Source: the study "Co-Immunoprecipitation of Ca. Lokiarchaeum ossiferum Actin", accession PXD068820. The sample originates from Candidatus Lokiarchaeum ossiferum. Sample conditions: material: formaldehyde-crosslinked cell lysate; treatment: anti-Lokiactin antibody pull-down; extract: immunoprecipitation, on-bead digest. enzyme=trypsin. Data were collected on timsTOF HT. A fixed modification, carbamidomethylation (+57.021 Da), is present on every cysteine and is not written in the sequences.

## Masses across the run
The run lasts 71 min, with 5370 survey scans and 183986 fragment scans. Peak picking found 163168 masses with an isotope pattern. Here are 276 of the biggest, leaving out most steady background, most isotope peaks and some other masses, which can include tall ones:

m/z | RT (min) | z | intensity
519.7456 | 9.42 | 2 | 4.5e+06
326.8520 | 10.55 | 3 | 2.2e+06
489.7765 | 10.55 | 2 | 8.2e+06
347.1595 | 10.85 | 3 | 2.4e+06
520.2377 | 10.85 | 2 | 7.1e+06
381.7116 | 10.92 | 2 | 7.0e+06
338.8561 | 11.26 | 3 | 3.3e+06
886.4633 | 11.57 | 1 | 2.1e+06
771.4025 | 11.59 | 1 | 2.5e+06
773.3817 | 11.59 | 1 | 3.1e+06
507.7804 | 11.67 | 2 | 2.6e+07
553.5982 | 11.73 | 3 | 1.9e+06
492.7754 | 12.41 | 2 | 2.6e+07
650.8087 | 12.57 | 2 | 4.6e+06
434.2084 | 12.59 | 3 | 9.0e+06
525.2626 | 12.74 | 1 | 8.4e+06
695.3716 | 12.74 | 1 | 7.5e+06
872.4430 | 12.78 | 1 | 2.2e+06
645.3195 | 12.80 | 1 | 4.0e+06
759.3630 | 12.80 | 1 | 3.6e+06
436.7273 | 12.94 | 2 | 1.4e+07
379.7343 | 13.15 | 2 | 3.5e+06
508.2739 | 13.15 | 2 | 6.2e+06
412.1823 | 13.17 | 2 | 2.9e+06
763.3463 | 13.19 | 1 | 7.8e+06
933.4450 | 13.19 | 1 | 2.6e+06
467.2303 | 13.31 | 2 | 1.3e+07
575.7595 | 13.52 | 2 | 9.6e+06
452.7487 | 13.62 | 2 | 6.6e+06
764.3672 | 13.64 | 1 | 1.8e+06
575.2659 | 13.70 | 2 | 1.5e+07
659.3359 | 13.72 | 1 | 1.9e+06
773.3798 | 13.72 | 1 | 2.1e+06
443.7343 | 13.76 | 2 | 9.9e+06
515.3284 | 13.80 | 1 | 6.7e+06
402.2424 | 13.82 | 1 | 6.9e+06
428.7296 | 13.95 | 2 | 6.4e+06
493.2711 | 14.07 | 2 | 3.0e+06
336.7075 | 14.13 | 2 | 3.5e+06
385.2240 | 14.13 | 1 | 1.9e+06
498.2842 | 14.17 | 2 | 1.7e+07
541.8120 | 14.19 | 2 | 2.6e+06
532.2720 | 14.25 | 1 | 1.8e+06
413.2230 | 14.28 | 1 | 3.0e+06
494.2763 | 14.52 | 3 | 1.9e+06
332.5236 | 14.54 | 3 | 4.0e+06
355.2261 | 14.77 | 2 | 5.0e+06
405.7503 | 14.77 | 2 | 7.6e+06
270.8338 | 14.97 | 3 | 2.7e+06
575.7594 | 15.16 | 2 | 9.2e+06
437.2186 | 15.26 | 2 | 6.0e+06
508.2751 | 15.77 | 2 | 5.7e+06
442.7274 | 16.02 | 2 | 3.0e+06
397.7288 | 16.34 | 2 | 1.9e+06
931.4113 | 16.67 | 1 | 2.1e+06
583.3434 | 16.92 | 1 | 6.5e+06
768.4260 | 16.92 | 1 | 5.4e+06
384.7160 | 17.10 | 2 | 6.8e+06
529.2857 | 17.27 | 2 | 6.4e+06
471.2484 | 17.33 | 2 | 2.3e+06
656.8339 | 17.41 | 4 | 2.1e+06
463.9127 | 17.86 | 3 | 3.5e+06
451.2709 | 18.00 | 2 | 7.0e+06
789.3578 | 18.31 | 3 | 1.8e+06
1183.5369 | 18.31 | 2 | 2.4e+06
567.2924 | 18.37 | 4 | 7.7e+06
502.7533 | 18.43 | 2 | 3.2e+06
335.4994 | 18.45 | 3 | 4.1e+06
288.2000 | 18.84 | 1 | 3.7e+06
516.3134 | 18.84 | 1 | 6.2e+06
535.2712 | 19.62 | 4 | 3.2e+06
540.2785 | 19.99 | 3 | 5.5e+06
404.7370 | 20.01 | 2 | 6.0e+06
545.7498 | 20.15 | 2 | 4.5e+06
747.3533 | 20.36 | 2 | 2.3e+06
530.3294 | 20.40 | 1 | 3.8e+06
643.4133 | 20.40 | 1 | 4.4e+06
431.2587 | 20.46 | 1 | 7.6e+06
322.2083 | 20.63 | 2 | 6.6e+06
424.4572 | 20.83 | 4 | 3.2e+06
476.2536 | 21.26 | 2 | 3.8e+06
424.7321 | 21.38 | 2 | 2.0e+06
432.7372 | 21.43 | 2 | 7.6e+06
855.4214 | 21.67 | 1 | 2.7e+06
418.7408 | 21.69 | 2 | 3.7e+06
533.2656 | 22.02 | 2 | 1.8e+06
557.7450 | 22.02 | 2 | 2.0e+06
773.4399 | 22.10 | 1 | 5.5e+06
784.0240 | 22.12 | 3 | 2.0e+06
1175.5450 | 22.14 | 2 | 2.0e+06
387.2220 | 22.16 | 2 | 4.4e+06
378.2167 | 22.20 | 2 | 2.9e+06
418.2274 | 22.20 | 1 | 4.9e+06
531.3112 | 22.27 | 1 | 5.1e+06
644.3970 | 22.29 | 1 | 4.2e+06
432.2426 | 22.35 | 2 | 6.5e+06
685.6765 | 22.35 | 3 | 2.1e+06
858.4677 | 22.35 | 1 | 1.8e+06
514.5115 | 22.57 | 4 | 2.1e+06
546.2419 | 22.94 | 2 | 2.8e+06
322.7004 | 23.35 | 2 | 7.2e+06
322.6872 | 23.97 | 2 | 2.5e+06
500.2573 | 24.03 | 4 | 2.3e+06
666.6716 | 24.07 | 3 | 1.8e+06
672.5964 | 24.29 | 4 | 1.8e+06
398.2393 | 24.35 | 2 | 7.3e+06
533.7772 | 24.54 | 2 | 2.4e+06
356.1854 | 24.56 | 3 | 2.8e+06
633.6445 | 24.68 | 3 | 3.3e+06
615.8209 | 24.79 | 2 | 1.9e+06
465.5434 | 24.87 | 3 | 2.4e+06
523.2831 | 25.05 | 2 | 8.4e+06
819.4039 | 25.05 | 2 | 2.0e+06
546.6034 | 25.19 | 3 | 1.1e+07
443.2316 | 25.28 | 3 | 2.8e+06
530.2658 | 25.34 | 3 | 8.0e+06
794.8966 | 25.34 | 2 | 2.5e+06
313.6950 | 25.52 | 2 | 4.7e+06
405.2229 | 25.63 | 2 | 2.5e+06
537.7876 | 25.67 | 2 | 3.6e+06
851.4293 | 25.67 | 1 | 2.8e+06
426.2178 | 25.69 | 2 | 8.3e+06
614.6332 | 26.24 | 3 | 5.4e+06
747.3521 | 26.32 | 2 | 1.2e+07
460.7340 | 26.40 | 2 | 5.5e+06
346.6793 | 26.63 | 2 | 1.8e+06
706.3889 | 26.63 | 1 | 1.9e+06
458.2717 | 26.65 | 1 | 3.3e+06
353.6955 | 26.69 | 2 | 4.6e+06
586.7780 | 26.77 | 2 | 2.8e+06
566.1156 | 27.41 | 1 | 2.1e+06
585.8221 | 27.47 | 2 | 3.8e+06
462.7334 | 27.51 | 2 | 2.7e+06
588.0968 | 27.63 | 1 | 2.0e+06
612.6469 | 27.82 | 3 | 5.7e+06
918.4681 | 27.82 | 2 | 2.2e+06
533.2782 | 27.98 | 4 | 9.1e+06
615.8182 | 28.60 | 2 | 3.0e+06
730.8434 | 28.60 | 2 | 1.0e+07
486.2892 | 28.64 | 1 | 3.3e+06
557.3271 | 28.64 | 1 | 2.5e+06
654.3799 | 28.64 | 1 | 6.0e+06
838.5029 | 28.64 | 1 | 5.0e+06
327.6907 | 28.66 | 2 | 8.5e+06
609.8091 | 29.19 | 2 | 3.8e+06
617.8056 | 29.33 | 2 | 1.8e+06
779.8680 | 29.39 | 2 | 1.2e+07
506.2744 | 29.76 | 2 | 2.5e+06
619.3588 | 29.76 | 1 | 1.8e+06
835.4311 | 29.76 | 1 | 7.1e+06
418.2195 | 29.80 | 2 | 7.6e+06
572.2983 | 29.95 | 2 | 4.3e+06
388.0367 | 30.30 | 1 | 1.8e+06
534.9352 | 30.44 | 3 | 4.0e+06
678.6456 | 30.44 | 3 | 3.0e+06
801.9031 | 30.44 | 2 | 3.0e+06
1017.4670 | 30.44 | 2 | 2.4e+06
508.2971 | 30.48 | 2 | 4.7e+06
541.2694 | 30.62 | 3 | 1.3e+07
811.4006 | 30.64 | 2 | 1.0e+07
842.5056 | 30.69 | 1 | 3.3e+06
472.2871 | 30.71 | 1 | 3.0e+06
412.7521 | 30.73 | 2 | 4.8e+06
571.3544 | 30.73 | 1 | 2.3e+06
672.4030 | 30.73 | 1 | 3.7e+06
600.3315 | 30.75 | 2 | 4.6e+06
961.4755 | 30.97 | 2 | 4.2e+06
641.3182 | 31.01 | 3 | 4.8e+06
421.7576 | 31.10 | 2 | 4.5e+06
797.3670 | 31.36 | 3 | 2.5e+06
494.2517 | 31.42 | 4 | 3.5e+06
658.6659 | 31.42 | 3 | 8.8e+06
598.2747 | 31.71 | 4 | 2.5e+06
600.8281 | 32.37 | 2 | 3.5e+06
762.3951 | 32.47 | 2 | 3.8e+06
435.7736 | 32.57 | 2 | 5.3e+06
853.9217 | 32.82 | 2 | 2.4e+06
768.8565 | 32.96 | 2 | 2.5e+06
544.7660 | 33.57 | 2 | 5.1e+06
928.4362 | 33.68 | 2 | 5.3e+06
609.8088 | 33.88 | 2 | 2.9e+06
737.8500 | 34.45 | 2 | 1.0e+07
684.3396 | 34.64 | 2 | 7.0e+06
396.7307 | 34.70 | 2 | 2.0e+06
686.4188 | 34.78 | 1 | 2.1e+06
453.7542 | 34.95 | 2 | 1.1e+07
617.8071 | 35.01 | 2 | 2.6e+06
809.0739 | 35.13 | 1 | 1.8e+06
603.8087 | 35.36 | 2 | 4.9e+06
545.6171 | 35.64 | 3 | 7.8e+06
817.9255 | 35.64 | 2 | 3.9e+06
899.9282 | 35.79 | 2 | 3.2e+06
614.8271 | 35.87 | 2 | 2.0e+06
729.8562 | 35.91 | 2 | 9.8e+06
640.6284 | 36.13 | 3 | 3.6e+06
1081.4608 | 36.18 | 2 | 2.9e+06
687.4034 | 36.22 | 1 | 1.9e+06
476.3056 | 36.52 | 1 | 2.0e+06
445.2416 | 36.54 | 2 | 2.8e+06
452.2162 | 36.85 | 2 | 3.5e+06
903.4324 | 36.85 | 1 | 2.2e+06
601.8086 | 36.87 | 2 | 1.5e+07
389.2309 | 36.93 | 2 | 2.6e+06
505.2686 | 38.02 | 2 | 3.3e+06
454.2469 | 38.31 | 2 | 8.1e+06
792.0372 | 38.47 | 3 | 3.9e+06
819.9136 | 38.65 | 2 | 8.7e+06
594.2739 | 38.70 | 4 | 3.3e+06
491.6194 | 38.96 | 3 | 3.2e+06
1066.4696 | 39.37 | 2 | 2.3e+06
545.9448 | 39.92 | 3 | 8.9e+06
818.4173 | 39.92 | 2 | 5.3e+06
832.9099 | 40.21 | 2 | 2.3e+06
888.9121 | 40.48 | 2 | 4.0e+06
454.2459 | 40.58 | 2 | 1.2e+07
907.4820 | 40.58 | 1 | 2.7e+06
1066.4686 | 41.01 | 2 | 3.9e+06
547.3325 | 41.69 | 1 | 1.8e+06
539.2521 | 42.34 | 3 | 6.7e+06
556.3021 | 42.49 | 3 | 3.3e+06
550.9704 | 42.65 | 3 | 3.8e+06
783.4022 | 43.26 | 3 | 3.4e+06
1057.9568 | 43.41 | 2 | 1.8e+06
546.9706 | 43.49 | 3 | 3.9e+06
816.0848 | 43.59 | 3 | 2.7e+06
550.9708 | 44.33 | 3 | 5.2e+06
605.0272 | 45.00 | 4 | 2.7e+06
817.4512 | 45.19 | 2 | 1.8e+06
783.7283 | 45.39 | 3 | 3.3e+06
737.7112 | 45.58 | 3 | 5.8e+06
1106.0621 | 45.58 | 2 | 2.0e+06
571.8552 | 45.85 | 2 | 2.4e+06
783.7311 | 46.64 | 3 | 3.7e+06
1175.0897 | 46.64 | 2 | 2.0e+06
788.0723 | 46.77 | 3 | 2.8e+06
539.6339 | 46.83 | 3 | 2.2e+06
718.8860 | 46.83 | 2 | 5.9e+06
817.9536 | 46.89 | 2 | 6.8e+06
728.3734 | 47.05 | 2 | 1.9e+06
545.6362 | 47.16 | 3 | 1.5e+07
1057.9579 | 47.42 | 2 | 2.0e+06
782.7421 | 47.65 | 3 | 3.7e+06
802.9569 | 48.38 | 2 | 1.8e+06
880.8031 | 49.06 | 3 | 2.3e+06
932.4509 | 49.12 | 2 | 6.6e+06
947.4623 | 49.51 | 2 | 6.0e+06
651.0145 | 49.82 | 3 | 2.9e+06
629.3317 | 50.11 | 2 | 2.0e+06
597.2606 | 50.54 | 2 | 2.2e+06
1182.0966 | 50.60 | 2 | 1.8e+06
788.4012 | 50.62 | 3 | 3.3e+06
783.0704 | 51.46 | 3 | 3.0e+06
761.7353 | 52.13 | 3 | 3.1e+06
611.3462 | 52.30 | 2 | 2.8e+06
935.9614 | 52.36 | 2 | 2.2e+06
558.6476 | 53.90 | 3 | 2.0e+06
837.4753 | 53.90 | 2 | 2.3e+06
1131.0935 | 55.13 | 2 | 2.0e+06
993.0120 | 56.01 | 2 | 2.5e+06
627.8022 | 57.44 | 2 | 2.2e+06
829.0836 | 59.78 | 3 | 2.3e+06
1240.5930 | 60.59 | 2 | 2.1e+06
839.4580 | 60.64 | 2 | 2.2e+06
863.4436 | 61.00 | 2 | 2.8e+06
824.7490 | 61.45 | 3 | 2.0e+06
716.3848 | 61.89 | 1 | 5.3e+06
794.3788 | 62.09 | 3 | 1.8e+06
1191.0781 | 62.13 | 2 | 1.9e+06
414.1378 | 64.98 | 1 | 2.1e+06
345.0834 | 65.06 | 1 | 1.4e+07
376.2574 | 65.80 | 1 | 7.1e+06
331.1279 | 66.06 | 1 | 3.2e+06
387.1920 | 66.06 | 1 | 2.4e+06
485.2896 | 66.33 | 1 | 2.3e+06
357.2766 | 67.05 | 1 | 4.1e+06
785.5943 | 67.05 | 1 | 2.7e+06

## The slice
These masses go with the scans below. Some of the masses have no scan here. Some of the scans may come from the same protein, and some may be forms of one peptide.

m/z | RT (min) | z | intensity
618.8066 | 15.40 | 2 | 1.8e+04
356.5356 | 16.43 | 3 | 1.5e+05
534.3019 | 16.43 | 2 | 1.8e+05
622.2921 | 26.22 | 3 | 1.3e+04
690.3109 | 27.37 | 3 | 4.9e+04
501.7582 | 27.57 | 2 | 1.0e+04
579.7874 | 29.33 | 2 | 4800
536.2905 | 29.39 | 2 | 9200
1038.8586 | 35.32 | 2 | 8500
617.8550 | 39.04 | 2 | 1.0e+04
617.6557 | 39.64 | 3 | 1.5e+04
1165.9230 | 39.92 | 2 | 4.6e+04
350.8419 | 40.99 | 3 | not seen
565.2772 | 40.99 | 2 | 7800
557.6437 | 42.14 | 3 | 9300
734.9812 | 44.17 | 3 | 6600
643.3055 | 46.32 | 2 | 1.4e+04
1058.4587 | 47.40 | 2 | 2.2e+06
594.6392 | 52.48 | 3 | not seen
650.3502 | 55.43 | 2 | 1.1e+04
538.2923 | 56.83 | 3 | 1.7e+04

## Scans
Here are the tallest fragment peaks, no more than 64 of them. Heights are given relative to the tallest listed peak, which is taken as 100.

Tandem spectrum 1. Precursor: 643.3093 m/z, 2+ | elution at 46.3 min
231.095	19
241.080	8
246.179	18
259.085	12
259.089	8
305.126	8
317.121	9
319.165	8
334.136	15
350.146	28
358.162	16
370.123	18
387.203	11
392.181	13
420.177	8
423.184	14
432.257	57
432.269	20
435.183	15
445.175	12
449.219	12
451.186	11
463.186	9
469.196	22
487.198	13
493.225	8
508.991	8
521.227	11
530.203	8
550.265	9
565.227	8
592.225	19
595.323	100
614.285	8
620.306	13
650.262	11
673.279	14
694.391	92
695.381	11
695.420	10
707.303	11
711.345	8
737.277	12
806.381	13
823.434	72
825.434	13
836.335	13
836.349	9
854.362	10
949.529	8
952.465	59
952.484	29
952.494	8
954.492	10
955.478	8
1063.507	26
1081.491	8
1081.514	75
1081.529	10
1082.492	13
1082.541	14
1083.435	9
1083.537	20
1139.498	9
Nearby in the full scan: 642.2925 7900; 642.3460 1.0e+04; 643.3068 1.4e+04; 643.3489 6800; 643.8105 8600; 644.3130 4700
Marked peaks: y2 +VK at 246.179, y3 +W at 432.257, y4 +Y at 595.323, y5 +V at 694.391, y6 +E at 823.434, y7 +E at 952.484, y8 +E at 1081.514, b3 +GFE at 334.136, b4 +E at 463.186, b5 +E at 592.225, b7 +VY at 854.362, b9 +WV at 1139.498, y8-H2O at 1063.507, b4-H2O at 445.175, b6-H2O at 673.279, b7-H2O at 836.349, a4 at 435.183, int EE-CO at 231.095, int EE-H2O at 241.080, int EE at 259.089, int YW at 350.146, int EEV at 358.162, int EVY at 392.181, int VYW at 449.219, int EEVY at 521.227
Leading candidate: GFEEEVYWVK
Assignment confidence: high, 99%
Source protein: Proline--tRNA ligase (proS, A0ABY6HV82)

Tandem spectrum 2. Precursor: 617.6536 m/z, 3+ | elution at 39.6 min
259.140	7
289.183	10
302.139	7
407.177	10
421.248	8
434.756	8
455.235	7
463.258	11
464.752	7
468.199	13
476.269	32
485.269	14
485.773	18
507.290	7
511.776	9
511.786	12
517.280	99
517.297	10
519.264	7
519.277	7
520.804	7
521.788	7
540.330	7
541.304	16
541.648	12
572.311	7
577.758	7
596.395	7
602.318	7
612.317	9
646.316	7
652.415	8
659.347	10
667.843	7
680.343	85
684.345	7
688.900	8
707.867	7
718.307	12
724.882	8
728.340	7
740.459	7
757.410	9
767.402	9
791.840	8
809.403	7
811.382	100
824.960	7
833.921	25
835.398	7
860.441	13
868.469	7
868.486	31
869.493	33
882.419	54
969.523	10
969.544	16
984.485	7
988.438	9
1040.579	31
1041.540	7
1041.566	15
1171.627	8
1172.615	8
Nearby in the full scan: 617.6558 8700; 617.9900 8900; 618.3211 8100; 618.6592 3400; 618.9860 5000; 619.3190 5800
Marked peaks: y3 +AAK at 289.183, y5 +PM at 517.280, y5²⁺ at 259.140, y6 +Y at 680.343, y7 +M at 811.382, y8 +A at 882.419, y15²⁺ at 833.921, b6 at 652.415, b8 +SE at 868.486, b8²⁺ at 434.756, b9 +T at 969.544, b9²⁺ at 485.269, b10 +A at 1040.579, b11 +M at 1171.627, b12²⁺ +Y at 667.843, y16-H2O²⁺ at 860.441, b9-H2O²⁺ at 476.269, b10-H2O²⁺ at 511.786, b13-NH3²⁺ at 707.867, b8 iso1 at 869.493
Leading candidate: LALRPTSETAMYPMAAK
Assignment confidence: high, 99%
Source protein: Proline--tRNA ligase (proS, A0ABY6HV82)

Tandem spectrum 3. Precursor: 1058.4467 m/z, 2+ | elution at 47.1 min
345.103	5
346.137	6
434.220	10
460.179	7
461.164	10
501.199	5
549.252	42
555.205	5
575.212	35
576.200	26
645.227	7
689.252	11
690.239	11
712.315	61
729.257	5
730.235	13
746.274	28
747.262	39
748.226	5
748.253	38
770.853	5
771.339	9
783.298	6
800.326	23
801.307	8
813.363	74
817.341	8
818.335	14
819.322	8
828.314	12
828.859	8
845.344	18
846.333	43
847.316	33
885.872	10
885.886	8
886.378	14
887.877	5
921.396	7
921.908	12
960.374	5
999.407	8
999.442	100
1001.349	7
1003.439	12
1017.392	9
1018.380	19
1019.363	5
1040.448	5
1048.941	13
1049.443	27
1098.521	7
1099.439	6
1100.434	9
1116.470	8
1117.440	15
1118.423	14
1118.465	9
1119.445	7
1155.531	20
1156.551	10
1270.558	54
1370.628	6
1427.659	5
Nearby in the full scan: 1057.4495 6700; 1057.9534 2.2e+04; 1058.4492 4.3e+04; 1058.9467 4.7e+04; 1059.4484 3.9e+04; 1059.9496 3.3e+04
Marked peaks: none
Leading candidate: no peptide assigned

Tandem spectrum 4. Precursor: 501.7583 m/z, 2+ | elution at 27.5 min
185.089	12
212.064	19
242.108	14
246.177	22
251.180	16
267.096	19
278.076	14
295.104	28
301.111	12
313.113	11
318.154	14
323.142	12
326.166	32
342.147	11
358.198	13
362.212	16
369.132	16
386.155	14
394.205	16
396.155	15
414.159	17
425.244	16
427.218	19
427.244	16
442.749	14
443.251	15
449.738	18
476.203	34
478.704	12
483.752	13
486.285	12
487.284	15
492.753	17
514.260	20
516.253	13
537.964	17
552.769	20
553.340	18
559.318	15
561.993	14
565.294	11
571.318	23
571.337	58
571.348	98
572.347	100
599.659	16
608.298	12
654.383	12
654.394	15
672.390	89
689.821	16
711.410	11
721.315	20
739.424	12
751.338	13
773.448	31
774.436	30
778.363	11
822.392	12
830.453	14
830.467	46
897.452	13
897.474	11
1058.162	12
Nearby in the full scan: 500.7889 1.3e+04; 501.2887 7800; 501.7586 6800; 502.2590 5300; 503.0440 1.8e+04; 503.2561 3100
Marked peaks: y2 +VK at 246.177, y5 +PLD at 571.348, y6 +T at 672.390, y7 +T at 773.448, y8 +G at 830.467, y5-H2O at 553.340, y6-H2O at 654.383, b3-H2O at 212.064, b4-H2O at 313.113, b5-H2O at 414.159, precursor-H2O²⁺ at 492.753, int PLDV at 425.244, int TPLD at 427.218
Leading candidate: DGGTTPLDVK
Assignment confidence: high, 99%
Source protein: Proline--tRNA ligase (proS, A0ABY6HV82)

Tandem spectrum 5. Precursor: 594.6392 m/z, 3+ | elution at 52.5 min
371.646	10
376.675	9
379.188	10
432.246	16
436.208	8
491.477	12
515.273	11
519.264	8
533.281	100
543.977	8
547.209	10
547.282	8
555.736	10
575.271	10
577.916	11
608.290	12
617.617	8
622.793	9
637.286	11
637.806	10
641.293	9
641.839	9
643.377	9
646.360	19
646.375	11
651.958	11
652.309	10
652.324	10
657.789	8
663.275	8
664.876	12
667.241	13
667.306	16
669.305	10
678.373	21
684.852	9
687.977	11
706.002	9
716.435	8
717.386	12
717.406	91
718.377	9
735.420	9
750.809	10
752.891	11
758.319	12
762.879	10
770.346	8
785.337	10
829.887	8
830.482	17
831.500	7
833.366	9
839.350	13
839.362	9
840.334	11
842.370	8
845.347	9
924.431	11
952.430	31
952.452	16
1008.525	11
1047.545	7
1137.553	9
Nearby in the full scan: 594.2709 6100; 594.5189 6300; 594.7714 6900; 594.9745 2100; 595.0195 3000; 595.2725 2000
Marked peaks: y4 at 533.281, y5 +L at 646.360, y6 +A at 717.406, y7 +I at 830.482, b7 at 839.350, b8 +L at 952.430, y4-H2O at 515.273, a8 at 924.431
Leading candidate: ESHLEENLIALPFNR
Assignment confidence: fairly high, 90%
Source protein: YrdC-like domain-containing protein (NEF87_002426, A0ABY6HU95)

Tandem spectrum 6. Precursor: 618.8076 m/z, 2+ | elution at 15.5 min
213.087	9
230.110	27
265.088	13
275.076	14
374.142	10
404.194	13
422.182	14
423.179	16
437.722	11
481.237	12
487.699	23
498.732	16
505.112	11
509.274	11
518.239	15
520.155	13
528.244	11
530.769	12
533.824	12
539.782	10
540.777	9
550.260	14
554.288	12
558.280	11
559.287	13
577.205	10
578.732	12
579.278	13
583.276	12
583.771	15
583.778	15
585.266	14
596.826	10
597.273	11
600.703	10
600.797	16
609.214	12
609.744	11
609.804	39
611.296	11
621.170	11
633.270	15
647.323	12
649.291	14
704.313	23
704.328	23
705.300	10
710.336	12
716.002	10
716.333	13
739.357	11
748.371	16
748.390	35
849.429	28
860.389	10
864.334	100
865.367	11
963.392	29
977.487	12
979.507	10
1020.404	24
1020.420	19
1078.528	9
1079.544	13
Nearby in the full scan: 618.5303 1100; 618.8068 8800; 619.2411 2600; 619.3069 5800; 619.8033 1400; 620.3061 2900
Marked peaks: none
Leading candidate: no peptide assigned

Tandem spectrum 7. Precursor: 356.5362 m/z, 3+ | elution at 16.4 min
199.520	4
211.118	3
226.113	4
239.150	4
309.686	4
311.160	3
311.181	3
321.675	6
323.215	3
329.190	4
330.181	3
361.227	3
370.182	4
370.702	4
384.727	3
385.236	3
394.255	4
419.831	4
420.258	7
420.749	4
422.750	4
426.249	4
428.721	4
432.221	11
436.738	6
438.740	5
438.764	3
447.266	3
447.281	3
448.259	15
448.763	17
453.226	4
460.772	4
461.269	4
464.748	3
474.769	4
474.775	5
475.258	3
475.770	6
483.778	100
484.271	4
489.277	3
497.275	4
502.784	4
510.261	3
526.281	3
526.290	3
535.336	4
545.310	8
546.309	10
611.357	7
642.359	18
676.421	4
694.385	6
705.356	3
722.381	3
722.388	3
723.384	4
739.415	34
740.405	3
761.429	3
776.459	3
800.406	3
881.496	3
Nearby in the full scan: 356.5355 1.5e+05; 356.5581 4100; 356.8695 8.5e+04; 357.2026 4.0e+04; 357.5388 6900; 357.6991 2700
Marked peaks: y3 +REQ at 432.221, y4 +L at 545.310, y5 +P at 642.359, y6 +P at 739.415, y7²⁺ +R at 448.259, y8²⁺ +A at 483.778, b3 +TAR at 329.190, b4 +P at 426.249, b8²⁺ at 461.269, y6-NH3 at 722.381, y8-H2O²⁺ at 474.775, y8-NH3²⁺ at 475.258, b3-H2O at 311.181, b6-H2O²⁺ at 309.686, y7²⁺ iso1 at 448.763
Leading candidate: TARPPLREQ
Assignment confidence: high, 99%

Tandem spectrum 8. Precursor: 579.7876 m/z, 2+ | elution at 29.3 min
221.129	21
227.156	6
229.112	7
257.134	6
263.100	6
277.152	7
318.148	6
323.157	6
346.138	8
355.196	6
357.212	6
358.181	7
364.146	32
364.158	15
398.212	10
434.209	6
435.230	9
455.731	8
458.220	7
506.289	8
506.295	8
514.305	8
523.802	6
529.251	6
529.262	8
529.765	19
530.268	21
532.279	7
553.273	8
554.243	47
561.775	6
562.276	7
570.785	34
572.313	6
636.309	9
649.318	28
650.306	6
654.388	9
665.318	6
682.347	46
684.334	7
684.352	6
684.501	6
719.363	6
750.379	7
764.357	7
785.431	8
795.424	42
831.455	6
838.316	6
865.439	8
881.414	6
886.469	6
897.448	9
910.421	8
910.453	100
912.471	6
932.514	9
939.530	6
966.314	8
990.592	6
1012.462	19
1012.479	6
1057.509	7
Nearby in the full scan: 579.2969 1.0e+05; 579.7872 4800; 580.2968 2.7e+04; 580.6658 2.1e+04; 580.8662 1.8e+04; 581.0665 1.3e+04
Marked peaks: y4 at 554.243, y5 +K at 682.347, y6 +I at 795.424, y6²⁺ at 398.212, y7 +D at 910.453, y7²⁺ at 455.731, y8 +F at 1057.509, y8²⁺ at 529.262, b3 +TFD at 364.146, b7 at 897.448, b8 +D at 1012.462, y5-NH3 at 665.318, b3-H2O at 346.138, b6-H2O at 750.379, a2 at 221.129, precursor-H2O²⁺ at 570.785, int FD at 263.100, int DIK at 357.212
Leading candidate: TFDIKYEDK
Assignment confidence: high, 99%
Source protein: Proline--tRNA ligase (proS, A0ABY6HV82)

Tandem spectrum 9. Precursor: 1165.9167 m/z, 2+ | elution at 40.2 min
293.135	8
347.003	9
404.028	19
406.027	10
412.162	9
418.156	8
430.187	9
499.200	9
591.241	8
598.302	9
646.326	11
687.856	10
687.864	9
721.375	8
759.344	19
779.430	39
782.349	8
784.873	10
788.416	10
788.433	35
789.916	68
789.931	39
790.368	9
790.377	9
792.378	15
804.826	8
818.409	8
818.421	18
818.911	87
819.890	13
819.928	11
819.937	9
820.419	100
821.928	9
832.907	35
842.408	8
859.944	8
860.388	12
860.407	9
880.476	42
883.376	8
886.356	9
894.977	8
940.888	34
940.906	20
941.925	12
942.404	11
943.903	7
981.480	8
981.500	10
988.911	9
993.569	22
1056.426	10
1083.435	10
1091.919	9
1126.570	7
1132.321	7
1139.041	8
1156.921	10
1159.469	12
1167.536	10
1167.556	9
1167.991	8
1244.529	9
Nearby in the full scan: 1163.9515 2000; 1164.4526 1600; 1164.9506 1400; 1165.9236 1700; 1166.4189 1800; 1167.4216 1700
Marked peaks: none
Leading candidate: unassigned

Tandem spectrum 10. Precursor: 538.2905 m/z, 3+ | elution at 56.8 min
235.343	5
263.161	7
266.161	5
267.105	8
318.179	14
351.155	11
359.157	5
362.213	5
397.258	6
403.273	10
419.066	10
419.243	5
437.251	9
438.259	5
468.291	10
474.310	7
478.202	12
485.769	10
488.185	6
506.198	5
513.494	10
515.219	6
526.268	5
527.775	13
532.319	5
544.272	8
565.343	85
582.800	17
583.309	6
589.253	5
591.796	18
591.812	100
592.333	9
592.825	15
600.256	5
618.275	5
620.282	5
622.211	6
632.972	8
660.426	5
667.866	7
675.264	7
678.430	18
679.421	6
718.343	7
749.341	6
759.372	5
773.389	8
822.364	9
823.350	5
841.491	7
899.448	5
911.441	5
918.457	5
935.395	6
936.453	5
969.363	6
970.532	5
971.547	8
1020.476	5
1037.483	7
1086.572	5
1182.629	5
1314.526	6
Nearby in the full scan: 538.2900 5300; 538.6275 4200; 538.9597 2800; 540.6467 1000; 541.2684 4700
Marked peaks: y3 +LHK at 397.258, y4 +A at 468.291, y5 +P at 565.343, y6 +L at 678.430, y7 +Y at 841.491, y8 +E at 970.532, y8²⁺ at 485.769, y10 +PD at 1182.629, y10²⁺ at 591.812, b3 +FLG at 318.179, y2-H2O at 266.161, y10-H2O²⁺ at 582.800, y12-H2O²⁺ at 667.866, int PDEYL at 618.275
Leading candidate: FLGIPDEYLPALHK
Assignment confidence: high, 99%
Source protein: Proline--tRNA ligase (proS, A0ABY6HV82)

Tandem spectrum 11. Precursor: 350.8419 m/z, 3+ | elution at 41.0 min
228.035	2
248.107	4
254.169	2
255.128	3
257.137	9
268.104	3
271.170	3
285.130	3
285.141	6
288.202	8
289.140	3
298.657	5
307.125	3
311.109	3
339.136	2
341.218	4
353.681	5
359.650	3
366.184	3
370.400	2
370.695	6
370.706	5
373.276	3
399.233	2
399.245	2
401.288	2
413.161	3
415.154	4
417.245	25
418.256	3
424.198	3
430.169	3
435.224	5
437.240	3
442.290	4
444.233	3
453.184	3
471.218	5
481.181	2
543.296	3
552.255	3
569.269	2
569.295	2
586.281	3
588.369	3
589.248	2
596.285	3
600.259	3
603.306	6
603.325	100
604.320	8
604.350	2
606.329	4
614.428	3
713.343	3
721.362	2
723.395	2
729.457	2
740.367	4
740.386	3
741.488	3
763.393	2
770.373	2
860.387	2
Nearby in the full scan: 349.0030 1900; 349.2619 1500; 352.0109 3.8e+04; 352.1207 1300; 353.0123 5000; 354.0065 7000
Marked peaks: y2 +LR at 288.202, y3 +E at 417.245, y4 +W at 603.325, y5 +H at 740.386, y5²⁺ at 370.695, y6²⁺ +F at 444.233, y3-H2O at 399.233, y6-H2O²⁺ at 435.224, int HWE at 453.184, int FHWE at 600.259
Leading candidate: YFHWELR
Assignment confidence: high, 99%
Source protein: Proline--tRNA ligase (proS, A0ABY6HV82)

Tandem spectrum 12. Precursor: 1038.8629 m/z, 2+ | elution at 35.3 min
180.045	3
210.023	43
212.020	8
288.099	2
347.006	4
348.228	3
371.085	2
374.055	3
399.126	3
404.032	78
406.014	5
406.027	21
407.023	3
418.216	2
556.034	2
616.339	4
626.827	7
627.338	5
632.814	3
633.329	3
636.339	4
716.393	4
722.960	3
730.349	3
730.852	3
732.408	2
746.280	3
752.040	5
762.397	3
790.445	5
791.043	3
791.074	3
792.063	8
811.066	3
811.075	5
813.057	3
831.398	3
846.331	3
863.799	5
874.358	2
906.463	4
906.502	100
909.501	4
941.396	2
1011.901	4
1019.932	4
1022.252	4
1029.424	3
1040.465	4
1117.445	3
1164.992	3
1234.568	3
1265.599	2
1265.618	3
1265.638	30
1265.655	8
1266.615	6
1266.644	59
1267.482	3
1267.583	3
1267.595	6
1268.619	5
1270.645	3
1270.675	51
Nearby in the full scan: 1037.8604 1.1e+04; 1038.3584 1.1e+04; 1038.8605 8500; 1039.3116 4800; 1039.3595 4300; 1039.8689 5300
Marked peaks: none
Leading candidate: not identified

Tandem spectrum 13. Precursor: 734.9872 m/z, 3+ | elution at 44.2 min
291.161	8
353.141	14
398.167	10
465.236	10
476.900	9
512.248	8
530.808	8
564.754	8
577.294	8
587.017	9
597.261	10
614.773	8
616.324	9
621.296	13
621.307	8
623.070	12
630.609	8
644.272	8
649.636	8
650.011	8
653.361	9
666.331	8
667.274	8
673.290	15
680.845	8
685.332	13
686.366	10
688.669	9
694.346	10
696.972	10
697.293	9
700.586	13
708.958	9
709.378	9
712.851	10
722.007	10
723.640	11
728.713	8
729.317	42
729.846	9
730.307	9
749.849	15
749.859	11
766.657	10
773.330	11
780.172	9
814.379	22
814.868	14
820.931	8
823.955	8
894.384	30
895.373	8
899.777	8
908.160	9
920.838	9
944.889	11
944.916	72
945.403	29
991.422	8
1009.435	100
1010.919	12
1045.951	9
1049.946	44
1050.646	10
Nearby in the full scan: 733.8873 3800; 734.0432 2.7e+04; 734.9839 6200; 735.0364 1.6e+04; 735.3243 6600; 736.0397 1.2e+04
Marked peaks: y4 at 512.248, y9²⁺ at 564.754, y10²⁺ +I at 621.296, y11²⁺ +Q at 685.332, y12²⁺ +E at 749.849, y13²⁺ +E at 814.379, y14²⁺ +C at 894.384, y15²⁺ +T at 944.916, y16²⁺ +E at 1009.435, y16³⁺ at 673.290, y17³⁺ +A at 696.972, b4-H2O at 398.167, b13-NH3²⁺ at 773.330, precursor-NH3³⁺ at 729.317
Leading candidate: NAETCEEQIREAMESYSR
Assignment confidence: high, 99%
Source protein: Proline--tRNA ligase (proS, A0ABY6HV82)

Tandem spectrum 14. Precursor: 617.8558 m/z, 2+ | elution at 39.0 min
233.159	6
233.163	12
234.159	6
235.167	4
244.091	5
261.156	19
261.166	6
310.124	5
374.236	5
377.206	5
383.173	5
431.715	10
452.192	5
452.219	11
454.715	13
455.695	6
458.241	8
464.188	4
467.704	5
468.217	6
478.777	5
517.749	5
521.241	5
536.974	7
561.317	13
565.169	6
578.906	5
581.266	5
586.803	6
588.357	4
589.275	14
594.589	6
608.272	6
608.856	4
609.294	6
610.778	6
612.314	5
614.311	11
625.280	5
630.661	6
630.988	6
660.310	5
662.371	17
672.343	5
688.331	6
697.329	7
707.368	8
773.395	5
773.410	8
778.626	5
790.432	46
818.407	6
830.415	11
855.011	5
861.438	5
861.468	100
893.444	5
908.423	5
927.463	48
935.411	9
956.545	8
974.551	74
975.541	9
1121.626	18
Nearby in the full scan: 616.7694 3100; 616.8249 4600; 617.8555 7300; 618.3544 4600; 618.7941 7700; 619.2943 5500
Marked peaks: y5 at 561.317, y6 +T at 662.371, y7 +Q at 790.432, y8 +A at 861.468, y9 +I at 974.551, y10 +F at 1121.626, b2 +IF at 261.156, b3 +I at 374.236, y7-NH3 at 773.410, y9-H2O at 956.545, y9-H2O²⁺ at 478.777, a2 at 233.163, precursor-H2O²⁺ at 608.856
Leading candidate: IFIAQTEAITK
Assignment confidence: high, 99%
Source protein: Proline--tRNA ligase (proS, A0ABY6HV82)

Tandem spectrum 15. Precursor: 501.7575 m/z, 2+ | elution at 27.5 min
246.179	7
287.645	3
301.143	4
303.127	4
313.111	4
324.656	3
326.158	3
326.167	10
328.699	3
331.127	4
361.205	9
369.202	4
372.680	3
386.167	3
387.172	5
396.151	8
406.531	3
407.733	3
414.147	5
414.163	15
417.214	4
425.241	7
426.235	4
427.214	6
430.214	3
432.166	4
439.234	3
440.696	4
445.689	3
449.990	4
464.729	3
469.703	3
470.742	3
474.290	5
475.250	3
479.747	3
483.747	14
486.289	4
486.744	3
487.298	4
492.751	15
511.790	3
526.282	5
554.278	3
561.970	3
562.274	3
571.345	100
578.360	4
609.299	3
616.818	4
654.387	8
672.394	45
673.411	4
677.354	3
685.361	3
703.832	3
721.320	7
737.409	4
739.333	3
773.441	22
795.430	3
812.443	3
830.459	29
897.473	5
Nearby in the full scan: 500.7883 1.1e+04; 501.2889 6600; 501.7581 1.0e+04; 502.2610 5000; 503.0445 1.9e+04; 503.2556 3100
The same precursor as scan 4 and at about the same time. Recurring here: scan 4's y2, y5, y6, y7 and y8.
Marked peaks: y2 +VK at 246.179, y3 +D at 361.205, y4 +L at 474.290, y5 +P at 571.345, y6 +T at 672.394, y7 +T at 773.441, y8 +G at 830.459, b4 at 331.127, b5 +T at 432.166, y6-H2O at 654.387, y8-H2O at 812.443, b4-H2O at 313.111, b5-H2O at 414.163, b8-H2O at 739.333, a4 at 303.127, precursor-H2O²⁺ at 492.751, int PLD at 326.167, int PLDV at 425.241, int TPLD at 427.214
Leading candidate: DGGTTPLDVK
Assignment confidence: high, 99%
Source protein: Proline--tRNA ligase (proS, A0ABY6HV82)

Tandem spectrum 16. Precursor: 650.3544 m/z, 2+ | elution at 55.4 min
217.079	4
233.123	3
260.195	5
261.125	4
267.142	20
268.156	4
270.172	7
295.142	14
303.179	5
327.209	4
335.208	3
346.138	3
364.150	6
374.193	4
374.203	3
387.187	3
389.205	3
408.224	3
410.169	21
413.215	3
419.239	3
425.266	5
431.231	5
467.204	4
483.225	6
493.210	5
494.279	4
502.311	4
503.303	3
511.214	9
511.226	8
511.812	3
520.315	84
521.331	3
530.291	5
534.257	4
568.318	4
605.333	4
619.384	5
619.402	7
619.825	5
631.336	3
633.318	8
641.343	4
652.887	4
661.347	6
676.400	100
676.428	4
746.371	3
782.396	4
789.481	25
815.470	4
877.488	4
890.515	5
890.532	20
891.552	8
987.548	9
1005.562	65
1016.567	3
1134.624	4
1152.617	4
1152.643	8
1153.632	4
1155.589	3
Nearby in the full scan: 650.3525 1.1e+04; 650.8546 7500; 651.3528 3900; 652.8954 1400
Marked peaks: y2 +IK at 260.195, y4 +PY at 520.315, y5 +V at 619.384, y6 +G at 676.400, y7 +L at 789.481, y8 +T at 890.532, y9 +D at 1005.562, y10 +F at 1152.643, b2 +FF at 295.142, b3 +D at 410.169, b4 +T at 511.214, y9-H2O at 987.548, y9-H2O²⁺ at 494.279, y10-H2O at 1134.624, b4-H2O at 493.210, a4 at 483.225, precursor-H2O²⁺ at 641.343, int FDT-H2O at 346.138, int FDT at 364.150, int PYI at 374.203, int DTLG at 387.187
Leading candidate: FFDTLGVPYIK
Assignment confidence: high, 99%
Source protein: Proline--tRNA ligase (proS, A0ABY6HV82)

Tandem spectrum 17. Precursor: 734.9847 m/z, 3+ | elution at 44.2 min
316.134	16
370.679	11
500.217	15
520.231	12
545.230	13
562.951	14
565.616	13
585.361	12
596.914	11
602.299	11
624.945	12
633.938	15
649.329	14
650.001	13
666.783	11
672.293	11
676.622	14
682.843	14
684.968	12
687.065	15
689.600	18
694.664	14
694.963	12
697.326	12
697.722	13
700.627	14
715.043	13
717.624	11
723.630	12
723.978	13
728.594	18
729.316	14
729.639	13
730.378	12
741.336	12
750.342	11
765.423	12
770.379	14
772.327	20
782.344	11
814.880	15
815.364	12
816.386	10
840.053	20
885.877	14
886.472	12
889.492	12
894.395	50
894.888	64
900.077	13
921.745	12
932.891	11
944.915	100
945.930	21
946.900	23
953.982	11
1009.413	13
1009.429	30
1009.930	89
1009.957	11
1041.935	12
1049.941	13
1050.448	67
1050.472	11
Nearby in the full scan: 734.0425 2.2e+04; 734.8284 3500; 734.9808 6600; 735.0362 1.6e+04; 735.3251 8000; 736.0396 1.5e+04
Same precursor as scan 13 and at about the same time. Shared peaks include that scan's y14²⁺, y15²⁺ and y16²⁺.
Marked peaks: y6 at 772.327, y14²⁺ at 894.395, y15²⁺ +T at 944.915, y16²⁺ +E at 1009.429, y12-NH3²⁺ at 741.336, y14-NH3²⁺ at 885.877, b11-NH3²⁺ at 672.293, precursor-NH3³⁺ at 729.316, y14²⁺ iso1 at 894.888
Leading candidate: NAETCEEQIREAMESYSR
Assignment confidence: low, 60%
Source protein: Proline--tRNA ligase (proS, A0ABY6HV82), if the peptide is right

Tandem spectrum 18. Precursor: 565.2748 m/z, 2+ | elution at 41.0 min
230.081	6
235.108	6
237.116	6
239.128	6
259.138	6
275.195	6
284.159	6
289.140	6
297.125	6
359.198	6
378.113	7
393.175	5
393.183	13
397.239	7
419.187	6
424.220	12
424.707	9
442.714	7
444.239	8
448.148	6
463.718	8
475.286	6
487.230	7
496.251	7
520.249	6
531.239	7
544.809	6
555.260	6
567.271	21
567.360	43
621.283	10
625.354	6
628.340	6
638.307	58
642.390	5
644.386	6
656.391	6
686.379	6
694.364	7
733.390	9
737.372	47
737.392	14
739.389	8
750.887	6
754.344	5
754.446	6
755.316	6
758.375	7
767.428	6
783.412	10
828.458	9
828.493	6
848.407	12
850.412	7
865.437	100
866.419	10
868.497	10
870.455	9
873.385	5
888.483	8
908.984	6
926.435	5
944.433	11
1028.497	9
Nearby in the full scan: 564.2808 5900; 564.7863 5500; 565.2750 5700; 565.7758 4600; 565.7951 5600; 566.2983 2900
Marked peaks: y4 at 567.271, y5 +A at 638.307, y6 +V at 737.372, y7 +Q at 865.437, y8 +Y at 1028.497, b3 +TYQ at 393.175, y5-NH3 at 621.283, y7-NH3 at 848.407, y7-NH3²⁺ at 424.707
Leading candidate: TYQVANMFR
Assignment confidence: high, 99%
Source protein: Proline--tRNA ligase (proS, A0ABY6HV82)

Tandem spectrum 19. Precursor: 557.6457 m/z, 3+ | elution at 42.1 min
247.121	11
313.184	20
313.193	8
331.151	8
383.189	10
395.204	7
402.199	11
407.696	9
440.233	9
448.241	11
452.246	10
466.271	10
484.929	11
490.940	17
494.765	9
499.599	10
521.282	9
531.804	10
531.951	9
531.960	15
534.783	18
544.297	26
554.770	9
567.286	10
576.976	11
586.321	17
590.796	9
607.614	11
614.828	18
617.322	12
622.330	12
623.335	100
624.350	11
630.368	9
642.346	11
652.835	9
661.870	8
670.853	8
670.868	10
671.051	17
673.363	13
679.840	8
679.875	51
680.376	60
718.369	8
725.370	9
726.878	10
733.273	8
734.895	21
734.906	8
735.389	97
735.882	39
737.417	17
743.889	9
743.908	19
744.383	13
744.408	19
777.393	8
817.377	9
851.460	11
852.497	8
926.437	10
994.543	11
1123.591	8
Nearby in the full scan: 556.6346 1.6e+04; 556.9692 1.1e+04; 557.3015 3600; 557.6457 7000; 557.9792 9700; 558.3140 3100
Marked peaks: y4 at 466.271, y7 +LGT at 737.417, y8 +N at 851.460, y9²⁺ +H at 494.765, y10²⁺ +V at 544.297, y12²⁺ +GT at 623.335, y13²⁺ +I at 679.875, y14²⁺ +Q at 743.908, b3 +ALQ at 313.184, y12-NH3²⁺ at 614.828, y13-H2O²⁺ at 670.868, y14-H2O²⁺ at 734.895, y14-NH3²⁺ at 735.389, int GTVH at 395.204, y13²⁺ iso1 at 680.376, y14²⁺ iso1 at 744.408
Leading candidate: ALQIGTVHNLGTTFAK
Assignment confidence: high, 99%
Source protein: Proline--tRNA ligase (proS, A0ABY6HV82)

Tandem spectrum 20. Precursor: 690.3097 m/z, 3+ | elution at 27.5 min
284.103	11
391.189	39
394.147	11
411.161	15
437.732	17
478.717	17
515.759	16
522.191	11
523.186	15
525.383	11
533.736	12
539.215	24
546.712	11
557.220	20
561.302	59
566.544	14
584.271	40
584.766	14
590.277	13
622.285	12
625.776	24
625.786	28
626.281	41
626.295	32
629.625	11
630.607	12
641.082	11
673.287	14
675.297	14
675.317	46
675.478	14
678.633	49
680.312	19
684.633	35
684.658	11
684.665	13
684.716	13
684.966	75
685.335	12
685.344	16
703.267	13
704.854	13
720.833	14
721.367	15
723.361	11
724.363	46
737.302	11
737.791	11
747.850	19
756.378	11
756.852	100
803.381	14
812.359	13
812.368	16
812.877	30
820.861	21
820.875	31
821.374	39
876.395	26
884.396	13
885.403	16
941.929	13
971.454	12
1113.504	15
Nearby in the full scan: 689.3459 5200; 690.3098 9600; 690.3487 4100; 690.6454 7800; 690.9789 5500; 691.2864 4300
Marked peaks: y3 +SER at 391.189, y5 +GI at 561.302, y6 +Y at 724.363, y7 +C at 884.396, y9 +QT at 1113.504, y10²⁺ +H at 625.786, y11²⁺ +V at 675.317, y12²⁺ +Y at 756.852, y13²⁺ +Q at 820.875, y14³⁺ +Q at 590.277, y15²⁺ +N at 941.929, b8²⁺ at 478.717, b11²⁺ +QTC at 673.287, y12-H2O²⁺ at 747.850, y13-NH3²⁺ at 812.368, y14-NH3²⁺ at 876.395, b4-H2O at 411.161, b6-NH3 at 703.267, b9-H2O²⁺ at 533.736, b10-H2O²⁺ at 584.271, precursor-NH3³⁺ at 684.633, y13-NH3²⁺ iso1 at 812.877, y13²⁺ iso1 at 821.374
Leading candidate: EGNQQYVHQTCYGISER
Assignment confidence: high, 99%
Source protein: Proline--tRNA ligase (proS, A0ABY6HV82)

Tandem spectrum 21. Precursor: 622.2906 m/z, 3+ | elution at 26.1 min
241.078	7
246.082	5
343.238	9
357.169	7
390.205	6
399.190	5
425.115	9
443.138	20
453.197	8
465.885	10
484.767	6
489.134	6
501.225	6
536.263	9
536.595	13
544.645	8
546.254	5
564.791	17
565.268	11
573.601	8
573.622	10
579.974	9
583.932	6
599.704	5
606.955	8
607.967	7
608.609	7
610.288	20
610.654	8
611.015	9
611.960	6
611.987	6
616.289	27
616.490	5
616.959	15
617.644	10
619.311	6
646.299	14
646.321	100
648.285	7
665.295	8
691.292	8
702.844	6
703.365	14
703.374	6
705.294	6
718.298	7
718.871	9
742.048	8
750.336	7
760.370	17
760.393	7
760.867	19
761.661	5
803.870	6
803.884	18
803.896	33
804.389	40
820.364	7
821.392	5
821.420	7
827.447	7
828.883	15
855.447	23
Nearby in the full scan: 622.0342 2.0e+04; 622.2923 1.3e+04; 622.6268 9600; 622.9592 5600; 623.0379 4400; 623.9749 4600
Marked peaks: y3 +PVK at 343.238, y7 at 855.447, y8²⁺ +I at 484.767, y9²⁺ +C at 564.791, y10²⁺ +Y at 646.321, y12²⁺ +DI at 760.370, y13²⁺ +S at 803.884, y13³⁺ at 536.263, b2-H2O at 241.078, b4-H2O at 443.138, precursor-H2O³⁺ at 616.289, y13³⁺ iso1 at 536.595, y12²⁺ iso1 at 760.867
Leading candidate: EESDIYCIHCSKPVK
Assignment confidence: high, 99%
Source protein: Proline--tRNA ligase (proS, A0ABY6HV82)

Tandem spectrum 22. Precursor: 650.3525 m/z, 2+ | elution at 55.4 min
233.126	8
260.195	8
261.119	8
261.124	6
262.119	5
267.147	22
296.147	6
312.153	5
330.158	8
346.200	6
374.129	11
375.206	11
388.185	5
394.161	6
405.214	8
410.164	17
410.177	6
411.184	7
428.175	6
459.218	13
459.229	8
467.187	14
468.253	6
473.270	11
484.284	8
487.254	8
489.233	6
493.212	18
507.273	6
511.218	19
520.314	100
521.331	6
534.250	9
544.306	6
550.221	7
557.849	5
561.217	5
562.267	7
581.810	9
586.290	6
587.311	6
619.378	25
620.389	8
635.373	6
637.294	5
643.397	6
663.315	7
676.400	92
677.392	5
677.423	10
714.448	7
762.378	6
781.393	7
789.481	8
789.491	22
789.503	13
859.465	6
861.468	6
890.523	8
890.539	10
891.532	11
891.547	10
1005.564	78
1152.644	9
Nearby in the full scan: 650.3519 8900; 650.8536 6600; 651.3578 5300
Same precursor as scan 16 and at about the same time. The peaks in common include that scan's y2, y4, y5, y6, y7, y8, y9 and y10.
Marked peaks: y2 +IK at 260.195, y4 +PY at 520.314, y5 +V at 619.378, y6 +G at 676.400, y7 +L at 789.491, y8 +T at 890.539, y9 +D at 1005.564, y10 +F at 1152.644, b3 +FFD at 410.177, b4 +T at 511.218, b4-H2O at 493.212, b6-H2O at 663.315, b7-H2O at 762.378, a2 at 267.147, int PY at 261.124, y8 iso1 at 891.547
Leading candidate: FFDTLGVPYIK
Assignment confidence: high, 99%
Source protein: Proline--tRNA ligase (proS, A0ABY6HV82)

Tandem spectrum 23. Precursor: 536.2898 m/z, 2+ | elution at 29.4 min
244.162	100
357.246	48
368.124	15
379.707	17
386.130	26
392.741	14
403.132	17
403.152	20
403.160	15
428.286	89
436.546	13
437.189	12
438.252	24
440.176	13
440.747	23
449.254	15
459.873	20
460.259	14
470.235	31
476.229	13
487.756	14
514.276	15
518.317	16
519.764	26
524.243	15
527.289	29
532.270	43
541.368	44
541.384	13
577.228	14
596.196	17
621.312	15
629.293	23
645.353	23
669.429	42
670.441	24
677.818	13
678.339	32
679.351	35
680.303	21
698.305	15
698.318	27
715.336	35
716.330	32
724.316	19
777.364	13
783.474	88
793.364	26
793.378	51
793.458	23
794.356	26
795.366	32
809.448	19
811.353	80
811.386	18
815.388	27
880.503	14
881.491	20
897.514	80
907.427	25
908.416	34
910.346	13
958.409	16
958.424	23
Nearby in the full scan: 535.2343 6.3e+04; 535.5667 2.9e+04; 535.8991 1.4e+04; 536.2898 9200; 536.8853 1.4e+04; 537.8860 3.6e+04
Marked peaks: y2 +PK at 244.162, y3 +L at 357.246, y4 +A at 428.286, y5 +L at 541.368, y6 +Q at 669.429, y7 +N at 783.474, y8 +N at 897.514, y8²⁺ at 449.254, b4 at 403.160, b7 +QLA at 715.336, y8-NH3 at 880.503, y8-NH3²⁺ at 440.747, b4-NH3 at 386.130, b7-NH3 at 698.305, b8-NH3 at 811.386, precursor-H2O²⁺ at 527.289, int NNQL at 470.235
Leading candidate: SSNNQLALPK
Assignment confidence: high, 99%
Source protein: Proline--tRNA ligase (proS, A0ABY6HV82)

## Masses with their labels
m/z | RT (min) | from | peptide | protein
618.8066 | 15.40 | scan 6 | unlabelled | -
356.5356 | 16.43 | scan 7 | TARPPLREQ | -
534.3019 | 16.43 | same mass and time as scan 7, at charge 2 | TARPPLREQ | -
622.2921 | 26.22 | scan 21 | EESDIYCIHCSKPVK | proS
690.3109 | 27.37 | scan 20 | EGNQQYVHQTCYGISER | proS
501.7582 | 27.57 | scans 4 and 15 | DGGTTPLDVK | proS
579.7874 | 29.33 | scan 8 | TFDIKYEDK | proS
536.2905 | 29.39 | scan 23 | SSNNQLALPK | proS
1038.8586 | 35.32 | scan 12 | unlabelled | -
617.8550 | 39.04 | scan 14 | IFIAQTEAITK | proS
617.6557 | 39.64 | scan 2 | LALRPTSETAMYPMAAK | proS
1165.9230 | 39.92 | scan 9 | unlabelled | -
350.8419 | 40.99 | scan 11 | YFHWELR | proS
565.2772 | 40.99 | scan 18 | TYQVANMFR | proS
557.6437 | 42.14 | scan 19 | ALQIGTVHNLGTTFAK | proS
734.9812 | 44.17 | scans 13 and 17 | NAETCEEQIREAMESYSR | proS
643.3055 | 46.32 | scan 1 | GFEEEVYWVK | proS
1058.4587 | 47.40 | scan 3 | unlabelled | -
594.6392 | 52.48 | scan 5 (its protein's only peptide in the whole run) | ESHLEENLIALPFNR | YrdC-like domain-containing protein (A0ABY6HU95) (rests on one peptide)
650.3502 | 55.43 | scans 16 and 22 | FFDTLGVPYIK | proS
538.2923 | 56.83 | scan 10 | FLGIPDEYLPALHK | proS

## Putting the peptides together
- Scans 1, 2, 4, 8, 10, 11, 13, 14, 15, 16, 18, 19, 20, 21, 22 and 23: 14 peptides of Proline--tRNA ligase (proS, A0ABY6HV82). These scans cover residues 18-27, 107-143, 155-163, 190-218, 246-287, 358-364, 393-403, 470-483 and 487-501 of its 510 residues. Scan 17 may belong here too.